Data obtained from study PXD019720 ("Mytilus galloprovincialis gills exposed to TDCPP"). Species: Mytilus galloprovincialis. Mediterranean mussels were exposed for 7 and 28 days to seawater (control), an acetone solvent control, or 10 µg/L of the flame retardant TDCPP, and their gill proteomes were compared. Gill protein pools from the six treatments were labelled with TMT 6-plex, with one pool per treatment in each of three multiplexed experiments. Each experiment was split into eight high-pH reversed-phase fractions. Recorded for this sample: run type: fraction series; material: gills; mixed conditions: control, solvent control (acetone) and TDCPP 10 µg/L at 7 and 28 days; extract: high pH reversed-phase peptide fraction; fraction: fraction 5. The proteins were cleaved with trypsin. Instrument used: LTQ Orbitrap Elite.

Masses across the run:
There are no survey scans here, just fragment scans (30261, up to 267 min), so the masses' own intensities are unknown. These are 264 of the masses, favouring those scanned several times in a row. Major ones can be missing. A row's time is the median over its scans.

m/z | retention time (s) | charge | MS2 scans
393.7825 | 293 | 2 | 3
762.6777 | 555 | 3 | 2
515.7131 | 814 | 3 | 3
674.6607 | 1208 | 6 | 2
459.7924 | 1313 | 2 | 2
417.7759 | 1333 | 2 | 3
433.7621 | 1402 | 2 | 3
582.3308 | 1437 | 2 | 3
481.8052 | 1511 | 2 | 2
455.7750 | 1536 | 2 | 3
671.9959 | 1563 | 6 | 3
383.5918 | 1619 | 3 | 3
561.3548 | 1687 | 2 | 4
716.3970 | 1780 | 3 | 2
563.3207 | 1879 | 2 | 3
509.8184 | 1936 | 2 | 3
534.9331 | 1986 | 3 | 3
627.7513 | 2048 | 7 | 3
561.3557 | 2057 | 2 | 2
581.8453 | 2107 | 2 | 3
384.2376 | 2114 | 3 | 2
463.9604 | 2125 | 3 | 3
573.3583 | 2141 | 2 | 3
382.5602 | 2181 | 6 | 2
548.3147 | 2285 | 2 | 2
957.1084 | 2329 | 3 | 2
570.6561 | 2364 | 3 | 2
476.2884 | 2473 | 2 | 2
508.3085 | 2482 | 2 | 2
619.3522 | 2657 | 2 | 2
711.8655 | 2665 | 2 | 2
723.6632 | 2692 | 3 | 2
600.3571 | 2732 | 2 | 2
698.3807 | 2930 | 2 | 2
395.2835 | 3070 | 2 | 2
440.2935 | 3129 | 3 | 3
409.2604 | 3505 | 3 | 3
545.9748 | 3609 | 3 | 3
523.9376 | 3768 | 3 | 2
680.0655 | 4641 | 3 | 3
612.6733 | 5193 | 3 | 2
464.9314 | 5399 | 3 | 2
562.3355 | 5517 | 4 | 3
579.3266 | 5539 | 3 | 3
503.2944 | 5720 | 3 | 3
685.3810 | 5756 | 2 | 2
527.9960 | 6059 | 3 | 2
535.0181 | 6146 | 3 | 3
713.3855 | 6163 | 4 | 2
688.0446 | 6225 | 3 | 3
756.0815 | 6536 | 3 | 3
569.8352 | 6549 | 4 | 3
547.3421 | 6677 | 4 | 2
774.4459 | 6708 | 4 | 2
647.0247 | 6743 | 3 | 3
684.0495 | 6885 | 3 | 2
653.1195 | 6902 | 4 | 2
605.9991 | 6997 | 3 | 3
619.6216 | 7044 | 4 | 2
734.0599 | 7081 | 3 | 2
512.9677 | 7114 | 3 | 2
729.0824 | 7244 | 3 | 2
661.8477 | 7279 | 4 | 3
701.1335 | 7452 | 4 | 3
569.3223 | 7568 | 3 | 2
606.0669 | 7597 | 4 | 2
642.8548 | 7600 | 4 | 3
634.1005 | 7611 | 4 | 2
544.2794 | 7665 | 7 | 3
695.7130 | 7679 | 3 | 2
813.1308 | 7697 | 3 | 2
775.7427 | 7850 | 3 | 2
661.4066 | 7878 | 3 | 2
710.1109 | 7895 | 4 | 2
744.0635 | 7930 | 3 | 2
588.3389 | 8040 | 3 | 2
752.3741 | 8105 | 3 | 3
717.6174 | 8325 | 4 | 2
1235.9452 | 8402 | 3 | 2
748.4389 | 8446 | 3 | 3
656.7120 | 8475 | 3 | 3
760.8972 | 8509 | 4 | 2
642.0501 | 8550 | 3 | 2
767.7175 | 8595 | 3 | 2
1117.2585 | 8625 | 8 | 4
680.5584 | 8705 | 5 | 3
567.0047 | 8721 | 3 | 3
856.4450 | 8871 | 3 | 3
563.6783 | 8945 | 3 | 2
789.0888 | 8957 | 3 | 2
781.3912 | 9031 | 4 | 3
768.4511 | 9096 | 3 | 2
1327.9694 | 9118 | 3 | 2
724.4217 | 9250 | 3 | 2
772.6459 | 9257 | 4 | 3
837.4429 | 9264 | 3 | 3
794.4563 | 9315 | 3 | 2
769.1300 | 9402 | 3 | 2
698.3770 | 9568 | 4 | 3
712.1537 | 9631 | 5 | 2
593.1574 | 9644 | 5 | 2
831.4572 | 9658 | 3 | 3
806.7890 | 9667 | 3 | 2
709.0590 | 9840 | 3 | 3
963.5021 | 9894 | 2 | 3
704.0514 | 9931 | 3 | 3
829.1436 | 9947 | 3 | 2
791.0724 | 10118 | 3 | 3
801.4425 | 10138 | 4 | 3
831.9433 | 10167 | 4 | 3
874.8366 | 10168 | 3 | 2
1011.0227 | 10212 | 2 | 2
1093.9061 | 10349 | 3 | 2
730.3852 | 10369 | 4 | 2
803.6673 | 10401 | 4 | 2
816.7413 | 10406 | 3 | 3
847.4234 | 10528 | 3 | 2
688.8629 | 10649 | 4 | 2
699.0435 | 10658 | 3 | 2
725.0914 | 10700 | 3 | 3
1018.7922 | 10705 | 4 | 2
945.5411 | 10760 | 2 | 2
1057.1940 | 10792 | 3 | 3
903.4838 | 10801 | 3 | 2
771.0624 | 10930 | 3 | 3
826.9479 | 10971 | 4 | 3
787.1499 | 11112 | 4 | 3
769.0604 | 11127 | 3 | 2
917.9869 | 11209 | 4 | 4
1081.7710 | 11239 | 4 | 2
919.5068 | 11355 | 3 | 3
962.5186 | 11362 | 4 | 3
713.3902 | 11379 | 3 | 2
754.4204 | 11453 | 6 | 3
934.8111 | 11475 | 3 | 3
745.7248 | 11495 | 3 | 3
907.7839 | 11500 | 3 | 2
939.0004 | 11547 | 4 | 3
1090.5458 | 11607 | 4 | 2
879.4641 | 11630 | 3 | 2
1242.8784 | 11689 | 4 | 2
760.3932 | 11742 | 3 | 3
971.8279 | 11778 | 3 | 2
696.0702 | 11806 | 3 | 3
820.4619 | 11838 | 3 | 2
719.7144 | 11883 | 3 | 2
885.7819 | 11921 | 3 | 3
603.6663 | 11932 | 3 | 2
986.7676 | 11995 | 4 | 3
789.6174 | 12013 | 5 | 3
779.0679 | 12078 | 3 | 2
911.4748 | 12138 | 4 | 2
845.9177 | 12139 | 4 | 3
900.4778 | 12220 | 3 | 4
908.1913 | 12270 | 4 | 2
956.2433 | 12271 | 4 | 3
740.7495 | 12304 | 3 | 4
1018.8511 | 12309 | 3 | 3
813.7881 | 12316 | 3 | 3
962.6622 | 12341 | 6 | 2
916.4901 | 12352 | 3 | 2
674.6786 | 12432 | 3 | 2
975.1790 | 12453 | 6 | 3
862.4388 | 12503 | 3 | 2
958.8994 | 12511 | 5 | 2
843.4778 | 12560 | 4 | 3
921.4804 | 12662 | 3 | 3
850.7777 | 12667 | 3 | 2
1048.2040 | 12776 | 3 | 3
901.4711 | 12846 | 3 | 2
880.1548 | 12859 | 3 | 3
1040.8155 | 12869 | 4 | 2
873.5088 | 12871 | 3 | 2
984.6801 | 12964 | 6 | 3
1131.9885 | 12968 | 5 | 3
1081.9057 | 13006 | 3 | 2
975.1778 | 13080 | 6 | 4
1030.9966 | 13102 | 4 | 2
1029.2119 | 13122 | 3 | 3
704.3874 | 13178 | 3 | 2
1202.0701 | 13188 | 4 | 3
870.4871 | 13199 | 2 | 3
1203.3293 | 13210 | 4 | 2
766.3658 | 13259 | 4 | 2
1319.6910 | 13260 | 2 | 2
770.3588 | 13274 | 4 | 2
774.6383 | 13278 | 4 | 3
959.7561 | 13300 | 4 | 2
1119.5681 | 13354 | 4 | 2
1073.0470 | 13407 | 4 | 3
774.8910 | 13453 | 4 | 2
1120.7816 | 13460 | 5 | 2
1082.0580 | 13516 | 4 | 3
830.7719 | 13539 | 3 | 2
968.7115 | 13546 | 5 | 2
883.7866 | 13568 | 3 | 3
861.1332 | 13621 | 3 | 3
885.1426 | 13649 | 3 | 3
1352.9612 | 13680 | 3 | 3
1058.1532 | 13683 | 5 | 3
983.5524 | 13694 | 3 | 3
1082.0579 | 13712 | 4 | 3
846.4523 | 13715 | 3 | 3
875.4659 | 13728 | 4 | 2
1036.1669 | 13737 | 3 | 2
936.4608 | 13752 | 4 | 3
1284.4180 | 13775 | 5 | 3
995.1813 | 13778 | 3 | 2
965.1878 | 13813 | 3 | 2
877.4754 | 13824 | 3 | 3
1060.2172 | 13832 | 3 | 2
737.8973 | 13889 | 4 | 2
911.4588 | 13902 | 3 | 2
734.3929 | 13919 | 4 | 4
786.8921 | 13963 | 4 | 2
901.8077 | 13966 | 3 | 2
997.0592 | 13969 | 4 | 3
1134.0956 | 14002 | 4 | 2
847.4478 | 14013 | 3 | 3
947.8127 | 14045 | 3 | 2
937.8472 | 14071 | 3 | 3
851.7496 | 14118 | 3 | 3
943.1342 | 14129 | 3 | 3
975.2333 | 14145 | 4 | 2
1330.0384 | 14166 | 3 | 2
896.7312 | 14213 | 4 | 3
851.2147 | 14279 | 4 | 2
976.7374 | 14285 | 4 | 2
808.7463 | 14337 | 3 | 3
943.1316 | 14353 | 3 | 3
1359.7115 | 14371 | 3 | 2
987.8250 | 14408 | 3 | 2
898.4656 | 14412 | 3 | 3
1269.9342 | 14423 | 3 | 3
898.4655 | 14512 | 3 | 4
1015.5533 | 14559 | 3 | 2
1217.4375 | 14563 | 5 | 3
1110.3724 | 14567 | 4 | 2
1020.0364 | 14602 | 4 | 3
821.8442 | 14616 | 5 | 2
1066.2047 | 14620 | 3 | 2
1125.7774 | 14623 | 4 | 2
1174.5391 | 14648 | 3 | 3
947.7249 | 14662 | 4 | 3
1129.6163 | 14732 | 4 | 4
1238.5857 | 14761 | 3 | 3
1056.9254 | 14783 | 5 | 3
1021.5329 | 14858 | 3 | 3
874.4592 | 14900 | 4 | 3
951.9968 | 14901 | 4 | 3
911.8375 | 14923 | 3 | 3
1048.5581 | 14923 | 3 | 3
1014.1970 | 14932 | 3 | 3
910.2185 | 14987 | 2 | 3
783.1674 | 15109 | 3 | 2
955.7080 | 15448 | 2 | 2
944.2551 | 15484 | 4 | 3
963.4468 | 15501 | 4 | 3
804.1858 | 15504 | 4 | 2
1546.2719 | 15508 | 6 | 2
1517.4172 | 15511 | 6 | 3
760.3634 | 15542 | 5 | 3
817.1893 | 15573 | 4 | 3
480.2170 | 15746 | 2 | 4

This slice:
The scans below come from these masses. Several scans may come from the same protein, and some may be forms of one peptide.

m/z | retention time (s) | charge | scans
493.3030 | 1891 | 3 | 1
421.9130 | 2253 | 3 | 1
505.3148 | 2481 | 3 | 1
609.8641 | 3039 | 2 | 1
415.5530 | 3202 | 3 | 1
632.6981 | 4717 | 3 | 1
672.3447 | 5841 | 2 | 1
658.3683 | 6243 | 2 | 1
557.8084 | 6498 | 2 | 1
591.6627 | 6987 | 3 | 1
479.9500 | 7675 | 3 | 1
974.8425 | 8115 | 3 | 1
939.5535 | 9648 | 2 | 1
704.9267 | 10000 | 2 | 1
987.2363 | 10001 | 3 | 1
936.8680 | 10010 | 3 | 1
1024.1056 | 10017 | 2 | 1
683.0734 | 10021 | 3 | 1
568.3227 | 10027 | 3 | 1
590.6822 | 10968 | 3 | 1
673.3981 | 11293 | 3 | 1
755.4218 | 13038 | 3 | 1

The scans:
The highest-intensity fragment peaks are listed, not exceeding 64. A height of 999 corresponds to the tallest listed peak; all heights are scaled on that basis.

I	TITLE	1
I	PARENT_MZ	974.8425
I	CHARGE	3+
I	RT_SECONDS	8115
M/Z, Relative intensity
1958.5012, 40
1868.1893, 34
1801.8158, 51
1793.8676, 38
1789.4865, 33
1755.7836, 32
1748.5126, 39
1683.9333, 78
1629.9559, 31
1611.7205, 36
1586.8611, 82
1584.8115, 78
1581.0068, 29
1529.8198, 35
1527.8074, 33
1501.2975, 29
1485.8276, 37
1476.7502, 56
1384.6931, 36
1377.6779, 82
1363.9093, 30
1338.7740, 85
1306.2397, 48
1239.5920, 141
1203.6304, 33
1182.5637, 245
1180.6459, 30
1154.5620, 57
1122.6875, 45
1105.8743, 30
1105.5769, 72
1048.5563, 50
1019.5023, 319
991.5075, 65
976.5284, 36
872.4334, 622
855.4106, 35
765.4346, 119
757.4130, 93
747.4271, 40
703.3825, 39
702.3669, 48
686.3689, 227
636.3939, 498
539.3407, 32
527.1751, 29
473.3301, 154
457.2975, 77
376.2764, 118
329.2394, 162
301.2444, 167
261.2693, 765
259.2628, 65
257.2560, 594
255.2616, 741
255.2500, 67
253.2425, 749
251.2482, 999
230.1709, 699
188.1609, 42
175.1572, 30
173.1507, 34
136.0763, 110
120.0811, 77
Peptide matches:
#1 (tmt)-VQNDADFYGPTFSEK(tmt)EPYK(tmt) (confidence 99%)
Source protein: Uncharacterized protein (MGAL_10B084806, A0A8B6GUZ7)
Peaks accounted for:
y(1)	376.2764
y(2)	539.3407
y(3)	636.3939
y(4)	765.4346
y(5)	1122.6875
y(7)	1338.7740
y(8)	1485.8276
y(10)	1683.9333
b(1)	329.2394
b(2)	457.2975
b(4)	686.3689
b(5)	757.4130
b(6)	872.4334
b(7)	1019.5023
b(8)	1182.5637
b(9)	1239.5920
y(4)-H2O	747.4271
b(6)-NH3	855.4106
a(1)	301.2444
a(7)	991.5075
internal SEK(tmt)E	703.3825
immonium F	120.0811
immonium Y	136.0763
intact tag	230.1709

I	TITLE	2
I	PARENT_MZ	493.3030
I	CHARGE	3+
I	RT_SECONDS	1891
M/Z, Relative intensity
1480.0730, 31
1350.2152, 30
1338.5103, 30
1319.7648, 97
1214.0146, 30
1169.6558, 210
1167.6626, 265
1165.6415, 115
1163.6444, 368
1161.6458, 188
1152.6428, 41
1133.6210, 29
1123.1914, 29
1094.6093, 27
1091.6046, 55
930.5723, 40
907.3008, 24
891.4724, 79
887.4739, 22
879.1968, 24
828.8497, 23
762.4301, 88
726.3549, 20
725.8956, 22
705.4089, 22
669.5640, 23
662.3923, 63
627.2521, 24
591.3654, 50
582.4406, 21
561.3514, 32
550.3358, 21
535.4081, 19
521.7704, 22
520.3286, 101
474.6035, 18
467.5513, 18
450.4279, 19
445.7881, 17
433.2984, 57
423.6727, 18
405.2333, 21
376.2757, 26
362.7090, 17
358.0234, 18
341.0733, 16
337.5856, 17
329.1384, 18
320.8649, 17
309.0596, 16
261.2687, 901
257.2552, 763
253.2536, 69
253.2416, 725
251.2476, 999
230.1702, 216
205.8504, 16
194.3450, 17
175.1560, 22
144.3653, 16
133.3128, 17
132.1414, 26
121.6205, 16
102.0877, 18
Peptide matches:
#1 (tmt)-K(tmt)EGNASGK(tmt) (confidence 90%)
Source protein: Elongation factor 1-alpha (EF1-alpha, Q6BD10)
Peaks accounted for:
y(1)	376.2757
y(2)	433.2984
y(3)	520.3286
y(4)	591.3654
y(5)	705.4089
y(6)	762.4301
y(7)	891.4724
intact tag	230.1702

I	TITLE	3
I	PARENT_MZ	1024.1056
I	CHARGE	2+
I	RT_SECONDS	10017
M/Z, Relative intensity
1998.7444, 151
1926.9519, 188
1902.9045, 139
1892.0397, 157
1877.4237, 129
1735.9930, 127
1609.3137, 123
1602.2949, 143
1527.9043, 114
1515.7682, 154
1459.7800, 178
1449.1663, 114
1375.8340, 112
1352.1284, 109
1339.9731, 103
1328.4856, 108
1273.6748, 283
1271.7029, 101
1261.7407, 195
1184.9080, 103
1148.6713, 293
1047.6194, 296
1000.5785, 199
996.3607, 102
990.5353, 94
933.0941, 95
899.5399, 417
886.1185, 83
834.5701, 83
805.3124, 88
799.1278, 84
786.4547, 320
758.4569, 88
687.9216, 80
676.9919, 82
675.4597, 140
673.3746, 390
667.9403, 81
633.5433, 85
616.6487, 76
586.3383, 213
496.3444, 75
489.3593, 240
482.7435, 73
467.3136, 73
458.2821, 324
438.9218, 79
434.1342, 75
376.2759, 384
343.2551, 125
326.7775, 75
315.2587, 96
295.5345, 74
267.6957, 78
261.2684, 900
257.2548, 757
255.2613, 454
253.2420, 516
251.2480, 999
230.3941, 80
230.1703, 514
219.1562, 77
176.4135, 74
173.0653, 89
Peptide matches:
#1 (tmt)-IDQSILTGESVSVIK(tmt) (confidence 99%)
Source protein: Calcium-transporting ATPase (MGAL_10B034809, A0A8B6G4E0)
Peaks accounted for:
y(1)	376.2759
y(2)	489.3593
y(4)	675.4597
y(8)	1047.6194
y(9)	1148.6713
y(10)	1261.7407
y(11)++	687.9216
b(1)	343.2551
b(2)	458.2821
b(3)	586.3383
b(4)	673.3746
b(5)	786.4547
b(6)	899.5399
b(7)	1000.5785
b(10)	1273.6748
b(12)	1459.7800
a(1)	315.2587
a(5)	758.4569
intact tag	230.1703

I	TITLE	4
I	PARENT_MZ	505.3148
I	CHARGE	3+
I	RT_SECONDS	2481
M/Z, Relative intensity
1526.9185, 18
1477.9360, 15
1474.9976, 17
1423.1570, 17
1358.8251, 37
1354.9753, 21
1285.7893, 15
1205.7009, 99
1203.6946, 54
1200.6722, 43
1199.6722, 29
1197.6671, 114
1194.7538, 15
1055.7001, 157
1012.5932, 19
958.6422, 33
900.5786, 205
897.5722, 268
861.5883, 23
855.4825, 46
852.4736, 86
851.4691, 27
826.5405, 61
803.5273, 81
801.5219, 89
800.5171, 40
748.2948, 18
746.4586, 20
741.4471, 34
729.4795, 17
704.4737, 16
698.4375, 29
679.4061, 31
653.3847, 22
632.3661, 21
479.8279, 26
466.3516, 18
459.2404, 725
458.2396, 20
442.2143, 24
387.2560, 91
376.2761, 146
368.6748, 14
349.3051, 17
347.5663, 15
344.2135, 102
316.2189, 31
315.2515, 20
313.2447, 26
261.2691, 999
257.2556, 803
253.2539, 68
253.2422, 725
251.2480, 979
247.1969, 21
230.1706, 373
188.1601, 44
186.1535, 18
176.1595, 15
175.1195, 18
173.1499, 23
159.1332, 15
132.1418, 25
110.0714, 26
Peptide matches:
#1 (tmt)-NDPPK(tmt)GAK(tmt) (confidence 99%)
Source protein: Elongation factor 1-alpha (EF1-alpha, Q6BD10)
Peaks accounted for:
y(1)	376.2761
y(4)	861.5883
y(5)	958.6422
y(5)++	479.8279
y(6)	1055.7001
b(1)	344.2135
b(2)	459.2404
b(2)-NH3	442.2143
a(1)	316.2189
intact tag	230.1706

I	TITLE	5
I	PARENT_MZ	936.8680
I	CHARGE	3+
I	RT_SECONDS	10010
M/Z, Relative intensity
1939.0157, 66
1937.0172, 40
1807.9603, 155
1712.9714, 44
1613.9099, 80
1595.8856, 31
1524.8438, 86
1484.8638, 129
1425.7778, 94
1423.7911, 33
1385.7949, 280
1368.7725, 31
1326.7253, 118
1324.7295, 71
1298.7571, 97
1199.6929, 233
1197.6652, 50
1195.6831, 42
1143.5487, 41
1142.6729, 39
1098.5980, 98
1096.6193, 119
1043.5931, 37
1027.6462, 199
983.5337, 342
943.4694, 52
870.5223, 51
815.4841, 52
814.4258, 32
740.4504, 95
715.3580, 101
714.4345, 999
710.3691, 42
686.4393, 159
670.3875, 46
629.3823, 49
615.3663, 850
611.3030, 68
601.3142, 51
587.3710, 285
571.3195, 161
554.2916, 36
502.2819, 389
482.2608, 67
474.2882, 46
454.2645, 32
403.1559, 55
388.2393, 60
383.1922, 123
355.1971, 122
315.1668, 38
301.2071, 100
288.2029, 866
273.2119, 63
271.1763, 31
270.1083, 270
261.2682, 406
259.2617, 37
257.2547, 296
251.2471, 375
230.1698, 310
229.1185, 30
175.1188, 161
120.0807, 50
Peptide matches:
#1 (tmt)-ASNLVPGDIVEVSVGDK(tmt)VPADIR (confidence 99%)
Source protein: Calcium-transporting ATPase (MGAL_10B034809, A0A8B6G4E0)
Peaks accounted for:
y(1)	175.1188
y(2)	288.2029
y(5)	571.3195
y(6)	670.3875
y(7)	1027.6462
y(8)	1142.6729
y(9)	1199.6929
y(10)	1298.7571
y(11)	1385.7949
y(12)	1484.8638
y(13)	1613.9099
y(14)	1712.9714
b(1)	301.2071
b(2)	388.2393
b(3)	502.2819
b(4)	615.3663
b(5)	714.4345
b(8)	983.5337
b(9)	1096.6193
b(10)	1195.6831
b(11)	1324.7295
b(12)	1423.7911
y(2)-NH3	271.1763
y(5)-NH3	554.2916
y(11)-NH3	1368.7725
y(13)-H2O	1595.8856
a(1)	273.2119
a(3)	474.2882
a(4)	587.3710
a(5)	686.4393
internal DI	229.1185
internal PGD	270.1083
internal SNL	315.1668
internal PGDI	383.1922
internal PGDIV	482.2608
internal PGDIVE	611.3030
internal VGDK(tmt)	629.3823
intact tag	230.1698

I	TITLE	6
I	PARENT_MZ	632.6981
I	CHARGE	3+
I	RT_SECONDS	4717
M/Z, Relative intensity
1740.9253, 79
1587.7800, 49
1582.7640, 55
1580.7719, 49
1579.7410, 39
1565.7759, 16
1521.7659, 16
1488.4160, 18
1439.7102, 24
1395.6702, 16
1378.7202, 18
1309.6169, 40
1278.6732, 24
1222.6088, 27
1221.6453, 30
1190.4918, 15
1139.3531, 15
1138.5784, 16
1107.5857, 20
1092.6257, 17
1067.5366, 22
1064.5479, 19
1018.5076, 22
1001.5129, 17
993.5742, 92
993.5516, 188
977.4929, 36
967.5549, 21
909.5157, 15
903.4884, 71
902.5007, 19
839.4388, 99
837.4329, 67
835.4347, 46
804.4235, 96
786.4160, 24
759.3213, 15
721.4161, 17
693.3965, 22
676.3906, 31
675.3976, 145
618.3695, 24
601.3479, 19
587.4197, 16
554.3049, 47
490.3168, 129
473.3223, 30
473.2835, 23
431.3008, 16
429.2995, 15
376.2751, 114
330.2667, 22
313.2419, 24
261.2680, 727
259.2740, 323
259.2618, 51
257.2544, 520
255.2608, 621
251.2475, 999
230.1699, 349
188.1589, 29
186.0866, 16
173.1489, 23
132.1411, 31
Peptide matches:
#1 (tmt)-K(tmt)SGFDVEGQNK(tmt) (confidence 90%)
Source protein: Kinesin-like protein 6 (MGAL_10B076304, A0A8B6FW02)
Peaks accounted for:
y(1)	376.2751
y(2)	490.3168
y(3)	618.3695
y(4)	675.3976
y(5)	804.4235
y(6)	903.4884
y(9)	1222.6088
b(1)	587.4197
b(5)	993.5742
b(6)	1092.6257
y(2)-NH3	473.2835
y(3)-NH3	601.3479
y(5)-H2O	786.4160
y(7)-NH3	1001.5129
intact tag	230.1699

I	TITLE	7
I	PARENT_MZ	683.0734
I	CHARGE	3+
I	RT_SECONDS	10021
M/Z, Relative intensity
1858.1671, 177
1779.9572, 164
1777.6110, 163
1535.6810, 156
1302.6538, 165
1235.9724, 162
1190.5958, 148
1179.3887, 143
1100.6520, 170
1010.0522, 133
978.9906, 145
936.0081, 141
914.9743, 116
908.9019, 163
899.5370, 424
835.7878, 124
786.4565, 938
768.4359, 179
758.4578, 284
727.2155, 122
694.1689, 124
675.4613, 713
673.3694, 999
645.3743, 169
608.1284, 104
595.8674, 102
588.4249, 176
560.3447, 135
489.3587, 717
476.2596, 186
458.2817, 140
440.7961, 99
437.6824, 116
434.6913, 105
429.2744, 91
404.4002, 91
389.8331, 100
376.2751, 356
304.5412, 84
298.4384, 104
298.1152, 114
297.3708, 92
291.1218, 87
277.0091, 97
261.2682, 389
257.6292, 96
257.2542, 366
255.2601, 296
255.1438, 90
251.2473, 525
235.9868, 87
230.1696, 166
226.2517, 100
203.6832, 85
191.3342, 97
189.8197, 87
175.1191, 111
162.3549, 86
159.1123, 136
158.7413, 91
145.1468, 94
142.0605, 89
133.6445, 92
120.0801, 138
The same neutral mass as scan 3, in a different charge state and at about the same time. Shared peaks include scan 3's b(2), b(4), b(5), b(6), y(1), y(2) and y(4).
Peptide matches:
#1 (tmt)-IDQSILTGESVSVIK(tmt) (confidence 99%)
Source protein: Calcium-transporting ATPase (MGAL_10B034809, A0A8B6G4E0)
Peaks accounted for:
y(1)	376.2751
y(2)	489.3587
y(3)	588.4249
y(4)	675.4613
b(2)	458.2817
b(4)	673.3694
b(5)	786.4565
b(6)	899.5370
b(5)-H2O	768.4359
a(4)	645.3743
a(5)	758.4578
intact tag	230.1696

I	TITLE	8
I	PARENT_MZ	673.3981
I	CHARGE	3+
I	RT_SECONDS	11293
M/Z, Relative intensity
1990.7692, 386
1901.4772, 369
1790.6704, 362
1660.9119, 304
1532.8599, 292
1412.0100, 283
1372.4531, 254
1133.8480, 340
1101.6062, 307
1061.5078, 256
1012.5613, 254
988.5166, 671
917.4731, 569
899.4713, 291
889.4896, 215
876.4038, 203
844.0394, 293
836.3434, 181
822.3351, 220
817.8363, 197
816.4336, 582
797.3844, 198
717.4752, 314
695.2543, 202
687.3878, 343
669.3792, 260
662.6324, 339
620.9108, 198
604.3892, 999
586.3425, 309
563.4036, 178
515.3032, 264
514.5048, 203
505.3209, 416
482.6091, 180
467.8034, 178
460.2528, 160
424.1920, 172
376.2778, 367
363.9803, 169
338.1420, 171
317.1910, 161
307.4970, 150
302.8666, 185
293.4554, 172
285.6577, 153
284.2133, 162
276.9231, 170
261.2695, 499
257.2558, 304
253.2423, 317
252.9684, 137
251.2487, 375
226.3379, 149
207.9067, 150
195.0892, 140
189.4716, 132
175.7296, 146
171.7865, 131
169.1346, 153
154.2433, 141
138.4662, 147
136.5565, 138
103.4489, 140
Peptide matches:
#1 (tmt)-VGEATETALTVLVEK(tmt) (confidence 99%)
Source protein: Calcium-transporting ATPase (MGAL_10B034809, A0A8B6G4E0)
Peaks accounted for:
y(1)	376.2778
y(2)	505.3209
y(3)	604.3892
y(4)	717.4752
b(3)	515.3032
b(4)	586.3425
b(5)	687.3878
b(6)	816.4336
b(7)	917.4731
b(8)	988.5166
b(9)	1101.6062
b(5)-H2O	669.3792
b(7)-H2O	899.4713
a(7)	889.4896

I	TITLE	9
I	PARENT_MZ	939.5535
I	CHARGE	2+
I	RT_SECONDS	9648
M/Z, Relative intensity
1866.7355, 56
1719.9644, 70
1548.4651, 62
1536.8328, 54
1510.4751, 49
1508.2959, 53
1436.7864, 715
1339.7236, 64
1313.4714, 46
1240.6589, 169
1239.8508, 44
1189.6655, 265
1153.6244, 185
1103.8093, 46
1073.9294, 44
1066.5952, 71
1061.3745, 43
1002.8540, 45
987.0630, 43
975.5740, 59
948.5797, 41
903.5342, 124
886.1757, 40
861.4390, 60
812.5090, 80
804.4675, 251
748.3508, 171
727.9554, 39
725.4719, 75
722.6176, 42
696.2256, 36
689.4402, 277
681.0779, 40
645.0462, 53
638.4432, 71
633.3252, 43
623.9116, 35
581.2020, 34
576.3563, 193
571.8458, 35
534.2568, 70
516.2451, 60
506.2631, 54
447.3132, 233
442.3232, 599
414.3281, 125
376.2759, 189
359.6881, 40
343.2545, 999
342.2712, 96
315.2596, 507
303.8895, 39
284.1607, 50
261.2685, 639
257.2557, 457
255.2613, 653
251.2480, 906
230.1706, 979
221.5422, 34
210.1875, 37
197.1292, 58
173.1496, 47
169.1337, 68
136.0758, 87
Peptide matches:
#1 (tmt)-IVPVSSYVDIEAK(tmt) (confidence 99%)
Source protein: Kinesin-like protein 6 (MGAL_10B076304, A0A8B6FW02)
Peaks accounted for:
y(1)	376.2759
y(2)	447.3132
y(3)	576.3563
y(4)	689.4402
y(5)	804.4675
y(6)	903.5342
y(7)	1066.5952
y(8)	1153.6244
y(9)	1240.6589
y(10)	1339.7236
y(11)	1436.7864
b(1)	343.2545
b(2)	442.3232
b(4)	638.4432
b(5)	725.4719
b(6)	812.5090
b(7)	975.5740
b(9)	1189.6655
a(1)	315.2596
a(2)	414.3281
internal VP-CO	169.1337
internal VP	197.1292
internal PVS	284.1607
internal PVSSY	534.2568
internal PVSSYV	633.3252
immonium Y	136.0758
intact tag	230.1706

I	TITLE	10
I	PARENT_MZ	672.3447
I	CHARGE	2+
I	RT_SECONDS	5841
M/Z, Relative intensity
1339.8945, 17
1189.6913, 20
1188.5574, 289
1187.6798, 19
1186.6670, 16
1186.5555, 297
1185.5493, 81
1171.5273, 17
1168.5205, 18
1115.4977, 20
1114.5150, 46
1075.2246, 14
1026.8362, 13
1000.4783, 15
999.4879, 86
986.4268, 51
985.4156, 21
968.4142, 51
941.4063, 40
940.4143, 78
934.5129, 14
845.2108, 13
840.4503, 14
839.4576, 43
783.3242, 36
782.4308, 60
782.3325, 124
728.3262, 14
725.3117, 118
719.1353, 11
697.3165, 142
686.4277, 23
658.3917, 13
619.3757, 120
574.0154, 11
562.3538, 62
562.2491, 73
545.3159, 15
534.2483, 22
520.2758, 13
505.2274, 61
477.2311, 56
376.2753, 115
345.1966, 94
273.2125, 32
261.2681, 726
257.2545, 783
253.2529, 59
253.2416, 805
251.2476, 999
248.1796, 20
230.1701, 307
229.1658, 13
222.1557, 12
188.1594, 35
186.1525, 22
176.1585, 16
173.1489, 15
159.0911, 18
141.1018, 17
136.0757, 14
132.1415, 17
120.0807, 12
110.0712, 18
Peptide matches:
#1 (tmt)-DC(cam)GYGWK(tmt) (confidence 99%)
Source protein: C-type lectin superfamily 17 member A (MGAL_10B059487, A0A8B6EA68)
Peaks accounted for:
y(1)	376.2753
y(2)	562.3538
y(3)	619.3757
y(5)	839.4576
y(6)	999.4879
b(1)	345.1966
b(2)	505.2274
b(3)	562.2491
b(4)	725.3117
b(5)	782.3325
b(6)	968.4142
a(2)	477.2311
a(3)	534.2483
a(4)	697.3165
a(6)	940.4143
immonium Y	136.0757
immonium W	159.0911
intact tag	230.1701

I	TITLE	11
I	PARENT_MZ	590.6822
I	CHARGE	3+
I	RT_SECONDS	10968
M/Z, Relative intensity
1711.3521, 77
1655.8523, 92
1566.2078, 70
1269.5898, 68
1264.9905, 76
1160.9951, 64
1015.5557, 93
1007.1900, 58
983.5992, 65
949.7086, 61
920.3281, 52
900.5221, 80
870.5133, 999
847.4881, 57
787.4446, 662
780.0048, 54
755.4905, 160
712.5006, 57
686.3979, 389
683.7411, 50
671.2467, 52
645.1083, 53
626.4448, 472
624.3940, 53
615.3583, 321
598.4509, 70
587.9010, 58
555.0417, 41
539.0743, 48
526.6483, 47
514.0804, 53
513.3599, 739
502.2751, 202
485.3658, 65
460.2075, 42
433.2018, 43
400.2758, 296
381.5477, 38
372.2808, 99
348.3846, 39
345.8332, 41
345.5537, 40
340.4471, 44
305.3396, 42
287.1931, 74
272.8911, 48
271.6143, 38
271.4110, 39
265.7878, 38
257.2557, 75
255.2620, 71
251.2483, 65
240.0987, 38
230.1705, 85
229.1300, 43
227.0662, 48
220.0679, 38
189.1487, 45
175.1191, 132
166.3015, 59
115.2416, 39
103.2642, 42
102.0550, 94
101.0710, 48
Peptide matches:
#1 (tmt)-GLLIEDITALQQAR (confidence 99%)
Source protein: Guanylate kinase (MGAL_10B000335, A0A8B6E4G6)
Peaks accounted for:
y(1)	175.1191
y(4)	502.2751
y(5)	615.3583
y(6)	686.3979
y(7)	787.4446
y(8)	900.5221
y(9)	1015.5557
b(1)	287.1931
b(2)	400.2758
b(3)	513.3599
b(4)	626.4448
b(5)	755.4905
b(6)	870.5133
b(7)	983.5992
y(2)-NH3	229.1300
a(2)	372.2808
a(3)	485.3658
a(4)	598.4509
immonium Q	101.0710
immonium E	102.0550
intact tag	230.1705

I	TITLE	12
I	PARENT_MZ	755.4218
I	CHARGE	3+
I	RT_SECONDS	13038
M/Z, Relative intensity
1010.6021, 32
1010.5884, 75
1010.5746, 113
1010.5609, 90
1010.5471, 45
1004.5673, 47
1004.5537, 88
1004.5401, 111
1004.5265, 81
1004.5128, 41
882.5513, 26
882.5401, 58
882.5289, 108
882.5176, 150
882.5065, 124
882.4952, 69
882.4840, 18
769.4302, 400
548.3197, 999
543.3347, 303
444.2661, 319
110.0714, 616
Peptide matches:
#1 (tmt)-VDVPEIQHLLDLDPYLR (confidence 90%)
Source protein: Glycoside hydrolase family 13 N-terminal domain-containing protein (MGAL_10B043786, A0A8B6GUK5)
Peaks accounted for:
y(4)	548.3197
y(8)	1004.5401
b(2)	444.2661
b(3)	543.3347
b(5)	769.4302
b(6)	882.5176
b(7)	1010.5746
immonium H	110.0714

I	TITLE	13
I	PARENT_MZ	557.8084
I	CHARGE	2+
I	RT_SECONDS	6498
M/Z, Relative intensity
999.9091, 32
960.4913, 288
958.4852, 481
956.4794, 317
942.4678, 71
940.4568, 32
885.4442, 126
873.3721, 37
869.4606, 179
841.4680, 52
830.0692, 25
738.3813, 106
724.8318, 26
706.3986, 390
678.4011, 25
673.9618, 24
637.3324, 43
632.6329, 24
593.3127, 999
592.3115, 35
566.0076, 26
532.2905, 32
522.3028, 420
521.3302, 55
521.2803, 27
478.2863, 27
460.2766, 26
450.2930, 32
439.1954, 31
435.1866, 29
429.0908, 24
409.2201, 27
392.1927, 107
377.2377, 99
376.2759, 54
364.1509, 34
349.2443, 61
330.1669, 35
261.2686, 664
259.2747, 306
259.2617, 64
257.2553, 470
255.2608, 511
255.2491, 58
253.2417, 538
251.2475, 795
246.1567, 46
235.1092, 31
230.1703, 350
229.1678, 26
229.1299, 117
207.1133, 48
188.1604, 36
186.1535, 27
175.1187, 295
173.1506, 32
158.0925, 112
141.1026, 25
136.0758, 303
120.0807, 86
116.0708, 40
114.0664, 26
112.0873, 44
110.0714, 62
Peptide matches:
#1 (tmt)-FTDIYAR (confidence 99%)
Source protein: Kinesin-like protein 6 (MGAL_10B076304, A0A8B6FW02)
Peaks accounted for:
y(1)	175.1187
y(2)	246.1567
y(3)	409.2201
y(4)	522.3028
y(5)	637.3324
y(6)	738.3813
b(1)	377.2377
b(2)	478.2863
b(3)	593.3127
b(4)	706.3986
b(5)	869.4606
y(1)-NH3	158.0925
y(2)-NH3	229.1299
y(3)-NH3	392.1927
b(2)-H2O	460.2766
a(1)	349.2443
a(2)	450.2930
a(4)	678.4011
a(5)	841.4680
internal TDI	330.1669
immonium R-NH3	112.0873
immonium F	120.0807
immonium Y	136.0758
intact tag	230.1703

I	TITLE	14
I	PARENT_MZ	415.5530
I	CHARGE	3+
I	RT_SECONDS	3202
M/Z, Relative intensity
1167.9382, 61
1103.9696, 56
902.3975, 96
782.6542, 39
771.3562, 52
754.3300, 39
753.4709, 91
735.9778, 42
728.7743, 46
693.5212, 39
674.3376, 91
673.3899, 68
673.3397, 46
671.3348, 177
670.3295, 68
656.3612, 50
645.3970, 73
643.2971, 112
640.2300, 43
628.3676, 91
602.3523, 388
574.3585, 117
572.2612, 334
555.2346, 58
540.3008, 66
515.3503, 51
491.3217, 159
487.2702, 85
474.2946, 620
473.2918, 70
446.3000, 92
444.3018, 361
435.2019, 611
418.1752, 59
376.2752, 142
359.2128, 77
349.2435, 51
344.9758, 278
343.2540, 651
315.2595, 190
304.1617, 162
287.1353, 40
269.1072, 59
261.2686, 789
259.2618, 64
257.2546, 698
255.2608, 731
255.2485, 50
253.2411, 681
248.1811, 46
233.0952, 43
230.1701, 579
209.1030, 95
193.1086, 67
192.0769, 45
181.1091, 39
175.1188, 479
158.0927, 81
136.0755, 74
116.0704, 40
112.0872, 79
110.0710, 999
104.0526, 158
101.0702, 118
Peptide matches:
#1 (tmt)-IMQAHMER (confidence 99%)
Source protein: Uncharacterized protein (MGAL_10B042169, A0A8B6D1Q3)
Peaks accounted for:
y(1)	175.1188
y(2)	304.1617
y(3)	435.2019
y(4)	572.2612
y(5)	643.2971
y(6)	771.3562
y(7)	902.3975
b(1)	343.2540
b(2)	474.2946
b(3)	602.3523
b(4)	673.3899
y(1)-NH3	158.0927
y(2)-NH3	287.1353
y(3)-NH3	418.1752
y(4)-NH3	555.2346
y(6)-NH3	754.3300
b(4)-NH3	656.3612
a(1)	315.2595
a(2)	446.3000
a(3)	574.3585
a(4)	645.3970
internal AH-CO	181.1091
internal AH	209.1030
internal HM	269.1072
immonium Q	101.0702
immonium M	104.0526
immonium H	110.0710
immonium R-NH3	112.0872
intact tag	230.1701

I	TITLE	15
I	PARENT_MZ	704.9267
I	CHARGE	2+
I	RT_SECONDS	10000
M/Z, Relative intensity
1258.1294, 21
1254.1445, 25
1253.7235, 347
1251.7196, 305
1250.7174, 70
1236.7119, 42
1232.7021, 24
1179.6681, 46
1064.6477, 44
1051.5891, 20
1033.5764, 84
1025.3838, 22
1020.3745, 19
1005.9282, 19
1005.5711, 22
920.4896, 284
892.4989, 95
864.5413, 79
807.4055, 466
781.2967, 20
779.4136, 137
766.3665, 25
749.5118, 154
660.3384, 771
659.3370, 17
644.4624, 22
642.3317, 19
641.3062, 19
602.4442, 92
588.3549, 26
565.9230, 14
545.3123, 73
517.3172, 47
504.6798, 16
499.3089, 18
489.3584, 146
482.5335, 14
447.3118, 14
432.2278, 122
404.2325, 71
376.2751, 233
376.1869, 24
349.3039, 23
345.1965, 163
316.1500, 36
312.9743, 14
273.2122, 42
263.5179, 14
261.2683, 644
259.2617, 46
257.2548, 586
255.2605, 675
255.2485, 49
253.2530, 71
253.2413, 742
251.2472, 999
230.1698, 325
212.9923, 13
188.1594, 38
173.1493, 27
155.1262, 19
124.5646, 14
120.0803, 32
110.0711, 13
Peptide matches:
#1 (tmt)-DSLDFILK(tmt) (confidence 99%)
Source protein: Uncharacterized protein (MGAL_10B084806, A0A8B6GUZ7)
Peaks accounted for:
y(1)	376.2751
y(2)	489.3584
y(3)	602.4442
y(4)	749.5118
y(5)	864.5413
y(7)	1064.6477
b(1)	345.1965
b(2)	432.2278
b(3)	545.3123
b(4)	660.3384
b(5)	807.4055
b(6)	920.4896
b(7)	1033.5764
b(4)-H2O	642.3317
a(2)	404.2325
a(3)	517.3172
a(5)	779.4136
a(6)	892.4989
internal SLD	316.1500
internal LDF	376.1869
immonium F	120.0803
intact tag	230.1698

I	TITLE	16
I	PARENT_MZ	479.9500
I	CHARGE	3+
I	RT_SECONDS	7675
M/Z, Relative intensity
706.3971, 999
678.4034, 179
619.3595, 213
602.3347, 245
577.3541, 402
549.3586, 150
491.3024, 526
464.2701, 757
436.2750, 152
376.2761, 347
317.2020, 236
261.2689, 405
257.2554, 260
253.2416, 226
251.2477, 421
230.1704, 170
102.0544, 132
Peptide matches:
#1 (tmt)-SFIELQDK(tmt) (confidence 99%)
Source protein: Phenylalanyl-tRNA synthetase beta chain (MGAL_10B005185, A0A8B6HDM8)
Peaks accounted for:
y(1)	376.2761
y(2)	491.3024
y(3)	619.3595
b(1)	317.2020
b(2)	464.2701
b(3)	577.3541
b(4)	706.3971
y(3)-NH3	602.3347
a(2)	436.2750
a(3)	549.3586
a(4)	678.4034
immonium E	102.0544
intact tag	230.1704

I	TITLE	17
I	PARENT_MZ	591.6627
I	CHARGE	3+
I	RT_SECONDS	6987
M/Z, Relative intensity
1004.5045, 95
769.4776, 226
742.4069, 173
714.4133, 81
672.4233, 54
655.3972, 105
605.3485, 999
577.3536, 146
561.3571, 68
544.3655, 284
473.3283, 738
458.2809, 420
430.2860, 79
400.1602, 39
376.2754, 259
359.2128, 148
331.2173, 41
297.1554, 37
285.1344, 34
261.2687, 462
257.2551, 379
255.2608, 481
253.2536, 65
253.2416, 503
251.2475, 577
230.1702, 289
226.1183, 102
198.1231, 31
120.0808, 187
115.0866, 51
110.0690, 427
Peptide matches:
#1 (tmt)-EVFHFDPQAPK(tmt) (confidence 99%)
Source protein: Uncharacterized protein (MGAL_10B084806, A0A8B6GUZ7)
Peaks accounted for:
y(1)	376.2754
y(2)	473.3283
y(3)	544.3655
y(4)	672.4233
y(5)	769.4776
b(1)	359.2128
b(2)	458.2809
b(3)	605.3485
b(4)	742.4069
b(6)	1004.5045
y(4)-NH3	655.3972
a(1)	331.2173
a(2)	430.2860
a(3)	577.3536
a(4)	714.4133
internal PQ-CO	198.1231
internal PQ	226.1183
internal FH	285.1344
internal PQA	297.1554
internal HFD	400.1602
immonium H	110.0690
immonium F	120.0808
intact tag	230.1702

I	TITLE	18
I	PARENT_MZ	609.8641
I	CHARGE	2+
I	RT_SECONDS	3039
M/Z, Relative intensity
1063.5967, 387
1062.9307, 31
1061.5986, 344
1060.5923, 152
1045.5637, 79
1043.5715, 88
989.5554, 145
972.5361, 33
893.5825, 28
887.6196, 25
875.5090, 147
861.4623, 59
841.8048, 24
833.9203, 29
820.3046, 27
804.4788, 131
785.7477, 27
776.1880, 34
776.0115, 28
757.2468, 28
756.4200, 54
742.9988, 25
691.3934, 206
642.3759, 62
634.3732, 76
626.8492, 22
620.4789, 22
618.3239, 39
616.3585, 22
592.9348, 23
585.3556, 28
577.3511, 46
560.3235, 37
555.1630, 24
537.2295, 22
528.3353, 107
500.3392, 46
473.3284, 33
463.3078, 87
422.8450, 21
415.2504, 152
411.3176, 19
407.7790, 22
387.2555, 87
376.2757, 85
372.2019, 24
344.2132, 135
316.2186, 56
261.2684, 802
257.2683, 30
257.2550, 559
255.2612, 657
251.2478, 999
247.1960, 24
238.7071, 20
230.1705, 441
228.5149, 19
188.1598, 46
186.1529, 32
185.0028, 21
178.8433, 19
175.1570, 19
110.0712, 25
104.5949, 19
Peptide matches:
#1 (tmt)-NALGGNSK(tmt) (confidence 99%)
Source protein: Kinesin-like protein 6 (MGAL_10B076304, A0A8B6FW02)
Peaks accounted for:
y(1)	376.2757
y(2)	463.3078
y(3)	577.3511
y(4)	634.3732
y(5)	691.3934
y(6)	804.4788
y(7)	875.5090
b(1)	344.2132
b(2)	415.2504
b(3)	528.3353
b(4)	585.3556
b(5)	642.3759
b(6)	756.4200
y(3)-NH3	560.3235
y(4)-H2O	616.3585
a(1)	316.2186
a(2)	387.2555
a(3)	500.3392
intact tag	230.1705

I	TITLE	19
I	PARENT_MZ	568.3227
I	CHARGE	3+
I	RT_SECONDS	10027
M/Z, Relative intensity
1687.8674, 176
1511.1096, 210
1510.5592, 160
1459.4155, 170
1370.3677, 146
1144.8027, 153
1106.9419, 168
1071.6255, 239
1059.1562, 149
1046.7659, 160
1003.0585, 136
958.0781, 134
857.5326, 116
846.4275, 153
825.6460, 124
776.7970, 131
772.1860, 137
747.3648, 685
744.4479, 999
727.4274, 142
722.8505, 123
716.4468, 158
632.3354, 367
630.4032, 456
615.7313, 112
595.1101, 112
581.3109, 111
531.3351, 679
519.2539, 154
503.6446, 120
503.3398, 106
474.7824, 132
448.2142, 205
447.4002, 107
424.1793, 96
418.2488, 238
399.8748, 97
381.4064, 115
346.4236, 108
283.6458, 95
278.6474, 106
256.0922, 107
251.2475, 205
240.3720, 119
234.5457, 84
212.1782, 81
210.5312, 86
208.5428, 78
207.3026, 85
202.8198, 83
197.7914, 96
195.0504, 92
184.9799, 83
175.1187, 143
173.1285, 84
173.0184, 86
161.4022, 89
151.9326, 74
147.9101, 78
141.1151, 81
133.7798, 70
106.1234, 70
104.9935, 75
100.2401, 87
Peptide matches:
#1 (tmt)-TSIVNLVDLAGSER (confidence 99%)
Source protein: Kinesin-like protein 6 (MGAL_10B076304, A0A8B6FW02)
Peaks accounted for:
y(1)	175.1187
y(4)	448.2142
y(5)	519.2539
y(6)	632.3354
y(7)	747.3648
y(8)	846.4275
b(2)	418.2488
b(3)	531.3351
b(4)	630.4032
b(5)	744.4479
b(6)	857.5326
b(8)	1071.6255
b(5)-NH3	727.4274
a(3)	503.3398
a(5)	716.4468

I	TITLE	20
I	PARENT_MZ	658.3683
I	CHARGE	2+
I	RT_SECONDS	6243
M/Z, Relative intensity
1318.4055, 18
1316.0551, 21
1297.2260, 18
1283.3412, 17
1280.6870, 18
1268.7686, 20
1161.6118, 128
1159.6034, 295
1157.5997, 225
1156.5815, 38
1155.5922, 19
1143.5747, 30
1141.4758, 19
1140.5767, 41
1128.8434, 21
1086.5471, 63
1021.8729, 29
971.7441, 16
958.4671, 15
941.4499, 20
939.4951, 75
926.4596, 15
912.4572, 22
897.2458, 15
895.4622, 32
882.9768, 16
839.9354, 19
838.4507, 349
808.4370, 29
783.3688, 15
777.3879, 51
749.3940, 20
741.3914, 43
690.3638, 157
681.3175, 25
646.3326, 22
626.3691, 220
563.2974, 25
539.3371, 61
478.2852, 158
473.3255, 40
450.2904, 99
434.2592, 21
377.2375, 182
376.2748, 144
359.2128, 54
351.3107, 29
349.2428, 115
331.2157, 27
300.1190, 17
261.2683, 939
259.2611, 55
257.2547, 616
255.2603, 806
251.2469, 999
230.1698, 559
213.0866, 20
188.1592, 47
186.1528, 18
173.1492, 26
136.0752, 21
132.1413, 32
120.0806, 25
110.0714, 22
Peptide matches:
#1 (tmt)-FTPDSYK(tmt) (confidence 99%)
Source protein: Phenylalanyl-tRNA synthetase beta chain (MGAL_10B005185, A0A8B6HDM8)
Peaks accounted for:
y(1)	376.2748
y(2)	539.3371
y(3)	626.3691
y(4)	741.3914
y(5)	838.4507
y(6)	939.4951
b(1)	377.2375
b(2)	478.2852
b(4)	690.3638
b(5)	777.3879
a(1)	349.2428
a(2)	450.2904
internal PDS	300.1190
immonium F	120.0806
immonium Y	136.0752
intact tag	230.1698

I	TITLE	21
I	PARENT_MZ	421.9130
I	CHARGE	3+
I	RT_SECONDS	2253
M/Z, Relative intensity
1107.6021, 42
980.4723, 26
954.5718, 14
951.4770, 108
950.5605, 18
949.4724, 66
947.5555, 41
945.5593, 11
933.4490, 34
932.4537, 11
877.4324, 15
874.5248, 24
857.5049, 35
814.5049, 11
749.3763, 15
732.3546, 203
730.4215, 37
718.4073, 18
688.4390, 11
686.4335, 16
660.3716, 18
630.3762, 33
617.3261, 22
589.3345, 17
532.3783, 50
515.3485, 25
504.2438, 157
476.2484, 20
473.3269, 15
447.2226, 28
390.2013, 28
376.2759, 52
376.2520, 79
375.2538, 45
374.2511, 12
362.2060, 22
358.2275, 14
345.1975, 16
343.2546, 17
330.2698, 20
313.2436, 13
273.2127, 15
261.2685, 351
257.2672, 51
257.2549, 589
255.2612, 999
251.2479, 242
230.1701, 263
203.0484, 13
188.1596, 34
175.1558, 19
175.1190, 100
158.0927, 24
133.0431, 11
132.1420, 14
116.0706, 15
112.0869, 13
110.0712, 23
Peptide matches:
#1 (tmt)-C(cam)GGIDK(tmt)R (confidence 99%)
Source protein: Elongation factor 1-alpha (EF1-alpha, Q6BD10)
Peaks accounted for:
y(1)	175.1190
y(2)	532.3783
y(6)	874.5248
b(1)	390.2013
b(2)	447.2226
b(3)	504.2438
b(4)	617.3261
b(5)	732.3546
y(1)-NH3	158.0927
y(2)-NH3	515.3485
y(3)-NH3	630.3762
y(6)-NH3	857.5049
a(1)	362.2060
a(3)	476.2484
a(4)	589.3345
immonium R-NH3	112.0869
immonium C(cam)	133.0431
intact tag	230.1701

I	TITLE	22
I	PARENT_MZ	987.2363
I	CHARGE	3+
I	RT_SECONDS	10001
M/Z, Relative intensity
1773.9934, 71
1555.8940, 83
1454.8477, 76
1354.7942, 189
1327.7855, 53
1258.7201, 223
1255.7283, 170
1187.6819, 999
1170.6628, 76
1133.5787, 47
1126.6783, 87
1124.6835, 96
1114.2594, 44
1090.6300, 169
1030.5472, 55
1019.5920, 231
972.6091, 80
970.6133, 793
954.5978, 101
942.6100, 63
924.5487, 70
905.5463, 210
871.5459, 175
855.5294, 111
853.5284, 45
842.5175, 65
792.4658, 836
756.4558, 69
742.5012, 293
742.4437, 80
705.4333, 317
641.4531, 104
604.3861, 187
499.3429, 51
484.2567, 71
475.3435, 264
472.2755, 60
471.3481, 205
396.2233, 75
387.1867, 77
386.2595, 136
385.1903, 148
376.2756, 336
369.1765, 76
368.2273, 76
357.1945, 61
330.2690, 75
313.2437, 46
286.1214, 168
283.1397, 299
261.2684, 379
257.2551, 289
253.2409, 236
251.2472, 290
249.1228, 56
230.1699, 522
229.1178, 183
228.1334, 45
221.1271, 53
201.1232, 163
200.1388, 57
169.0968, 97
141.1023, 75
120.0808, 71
Peptide matches:
#1 VETGIIK(tmt)PGMVVTFAPANISTEVK(tmt) (confidence 99%)
Source protein: Elongation factor 1-alpha (EF1-alpha, Q6BD10)
Peaks accounted for:
y(1)	376.2756
y(2)	475.3435
y(3)	604.3861
y(4)	705.4333
y(5)	792.4658
y(6)	905.5463
y(7)	1019.5920
y(8)	1090.6300
y(9)	1187.6819
y(10)	1258.7201
b(2)	229.1178
b(4)	387.1867
b(7)	970.6133
b(9)	1124.6835
b(10)	1255.7283
b(11)	1354.7942
y(9)-NH3	1170.6628
b(4)-H2O	369.1765
a(2)	201.1232
internal AP-CO	141.1023
internal AP	169.0968
internal NI-CO	200.1388
internal TF-CO	221.1271
internal NI	228.1334
internal TF	249.1228
internal PAN	283.1397
internal PGM	286.1214
internal PGMV	385.1903
internal PANI	396.2233
internal IK(tmt)	471.3481
internal PGMVV	484.2567
internal GIIK(tmt)	641.4531
immonium F	120.0808
intact tag	230.1699

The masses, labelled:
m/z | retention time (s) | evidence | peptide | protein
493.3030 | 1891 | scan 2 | (tmt)-K(tmt)EGNASGK(tmt) | EF1-alpha
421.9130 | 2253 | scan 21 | (tmt)-C(cam)GGIDK(tmt)R | EF1-alpha
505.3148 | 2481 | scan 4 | (tmt)-NDPPK(tmt)GAK(tmt) | EF1-alpha
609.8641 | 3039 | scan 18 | (tmt)-NALGGNSK(tmt) | Kinesin-like protein 6 (A0A8B6FW02)
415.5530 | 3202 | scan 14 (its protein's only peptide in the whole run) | (tmt)-IMQAHMER | Uncharacterized protein (A0A8B6D1Q3) (rests on one peptide)
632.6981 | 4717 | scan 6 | (tmt)-K(tmt)SGFDVEGQNK(tmt) | Kinesin-like protein 6 (A0A8B6FW02)
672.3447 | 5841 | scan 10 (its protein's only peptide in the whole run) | (tmt)-DC(cam)GYGWK(tmt) | C-type lectin superfamily 17 member A (A0A8B6EA68) (rests on one peptide)
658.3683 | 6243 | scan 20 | (tmt)-FTPDSYK(tmt) | Phenylalanyl-tRNA synthetase beta chain (A0A8B6HDM8)
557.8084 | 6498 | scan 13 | (tmt)-FTDIYAR | Kinesin-like protein 6 (A0A8B6FW02)
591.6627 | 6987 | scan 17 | (tmt)-EVFHFDPQAPK(tmt) | Uncharacterized protein (A0A8B6GUZ7)
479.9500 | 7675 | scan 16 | (tmt)-SFIELQDK(tmt) | Phenylalanyl-tRNA synthetase beta chain (A0A8B6HDM8)
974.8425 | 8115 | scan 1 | (tmt)-VQNDADFYGPTFSEK(tmt)EPYK(tmt) | Uncharacterized protein (A0A8B6GUZ7)
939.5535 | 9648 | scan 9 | (tmt)-IVPVSSYVDIEAK(tmt) | Kinesin-like protein 6 (A0A8B6FW02)
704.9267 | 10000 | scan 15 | (tmt)-DSLDFILK(tmt) | Uncharacterized protein (A0A8B6GUZ7)
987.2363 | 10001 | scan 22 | VETGIIK(tmt)PGMVVTFAPANISTEVK(tmt) | EF1-alpha
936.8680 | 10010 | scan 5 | (tmt)-ASNLVPGDIVEVSVGDK(tmt)VPADIR | Calcium-transporting ATPase (A0A8B6G4E0)
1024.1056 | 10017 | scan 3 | (tmt)-IDQSILTGESVSVIK(tmt) | Calcium-transporting ATPase (A0A8B6G4E0)
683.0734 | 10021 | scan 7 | (tmt)-IDQSILTGESVSVIK(tmt) | Calcium-transporting ATPase (A0A8B6G4E0)
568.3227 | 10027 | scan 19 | (tmt)-TSIVNLVDLAGSER | Kinesin-like protein 6 (A0A8B6FW02)
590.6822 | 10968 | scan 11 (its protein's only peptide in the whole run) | (tmt)-GLLIEDITALQQAR | Guanylate kinase (A0A8B6E4G6) (rests on one peptide)
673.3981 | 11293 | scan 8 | (tmt)-VGEATETALTVLVEK(tmt) | Calcium-transporting ATPase (A0A8B6G4E0)
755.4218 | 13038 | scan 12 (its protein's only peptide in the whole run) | (tmt)-VDVPEIQHLLDLDPYLR | Glycoside hydrolase family 13 N-terminal domain-containing protein (A0A8B6GUK5) (rests on one peptide)

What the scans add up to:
- Scans 1, 15 and 17: 3 peptides of Uncharacterized protein (MGAL_10B084806, A0A8B6GUZ7). These scans cover residues 17-35 and 62-80 of its 170 residues.
- Scans 2, 4, 21 and 22: 4 peptides of Elongation factor 1-alpha (EF1-alpha, Q6BD10). These scans cover residues 31-37, 219-226, 267-290 and 331-338 of its 462 residues.
- Scans 3, 5, 7 and 8: 3 peptides of Calcium-transporting ATPase (MGAL_10B034809, A0A8B6G4E0). These scans cover residues 142-164, 175-189 and 437-451 of its 1020 residues.
- Scans 6, 9, 13, 18 and 19: 5 peptides of Kinesin-like protein 6 (MGAL_10B076304, A0A8B6FW02). These scans cover residues 169-181, 226-239, 294-301, 561-571 and 766-772 of its 1037 residues.
- Scans 16 and 20: 2 peptides of Phenylalanyl-tRNA synthetase beta chain (MGAL_10B005185, A0A8B6HDM8). These scans cover residues 120-134 of its 206 residues.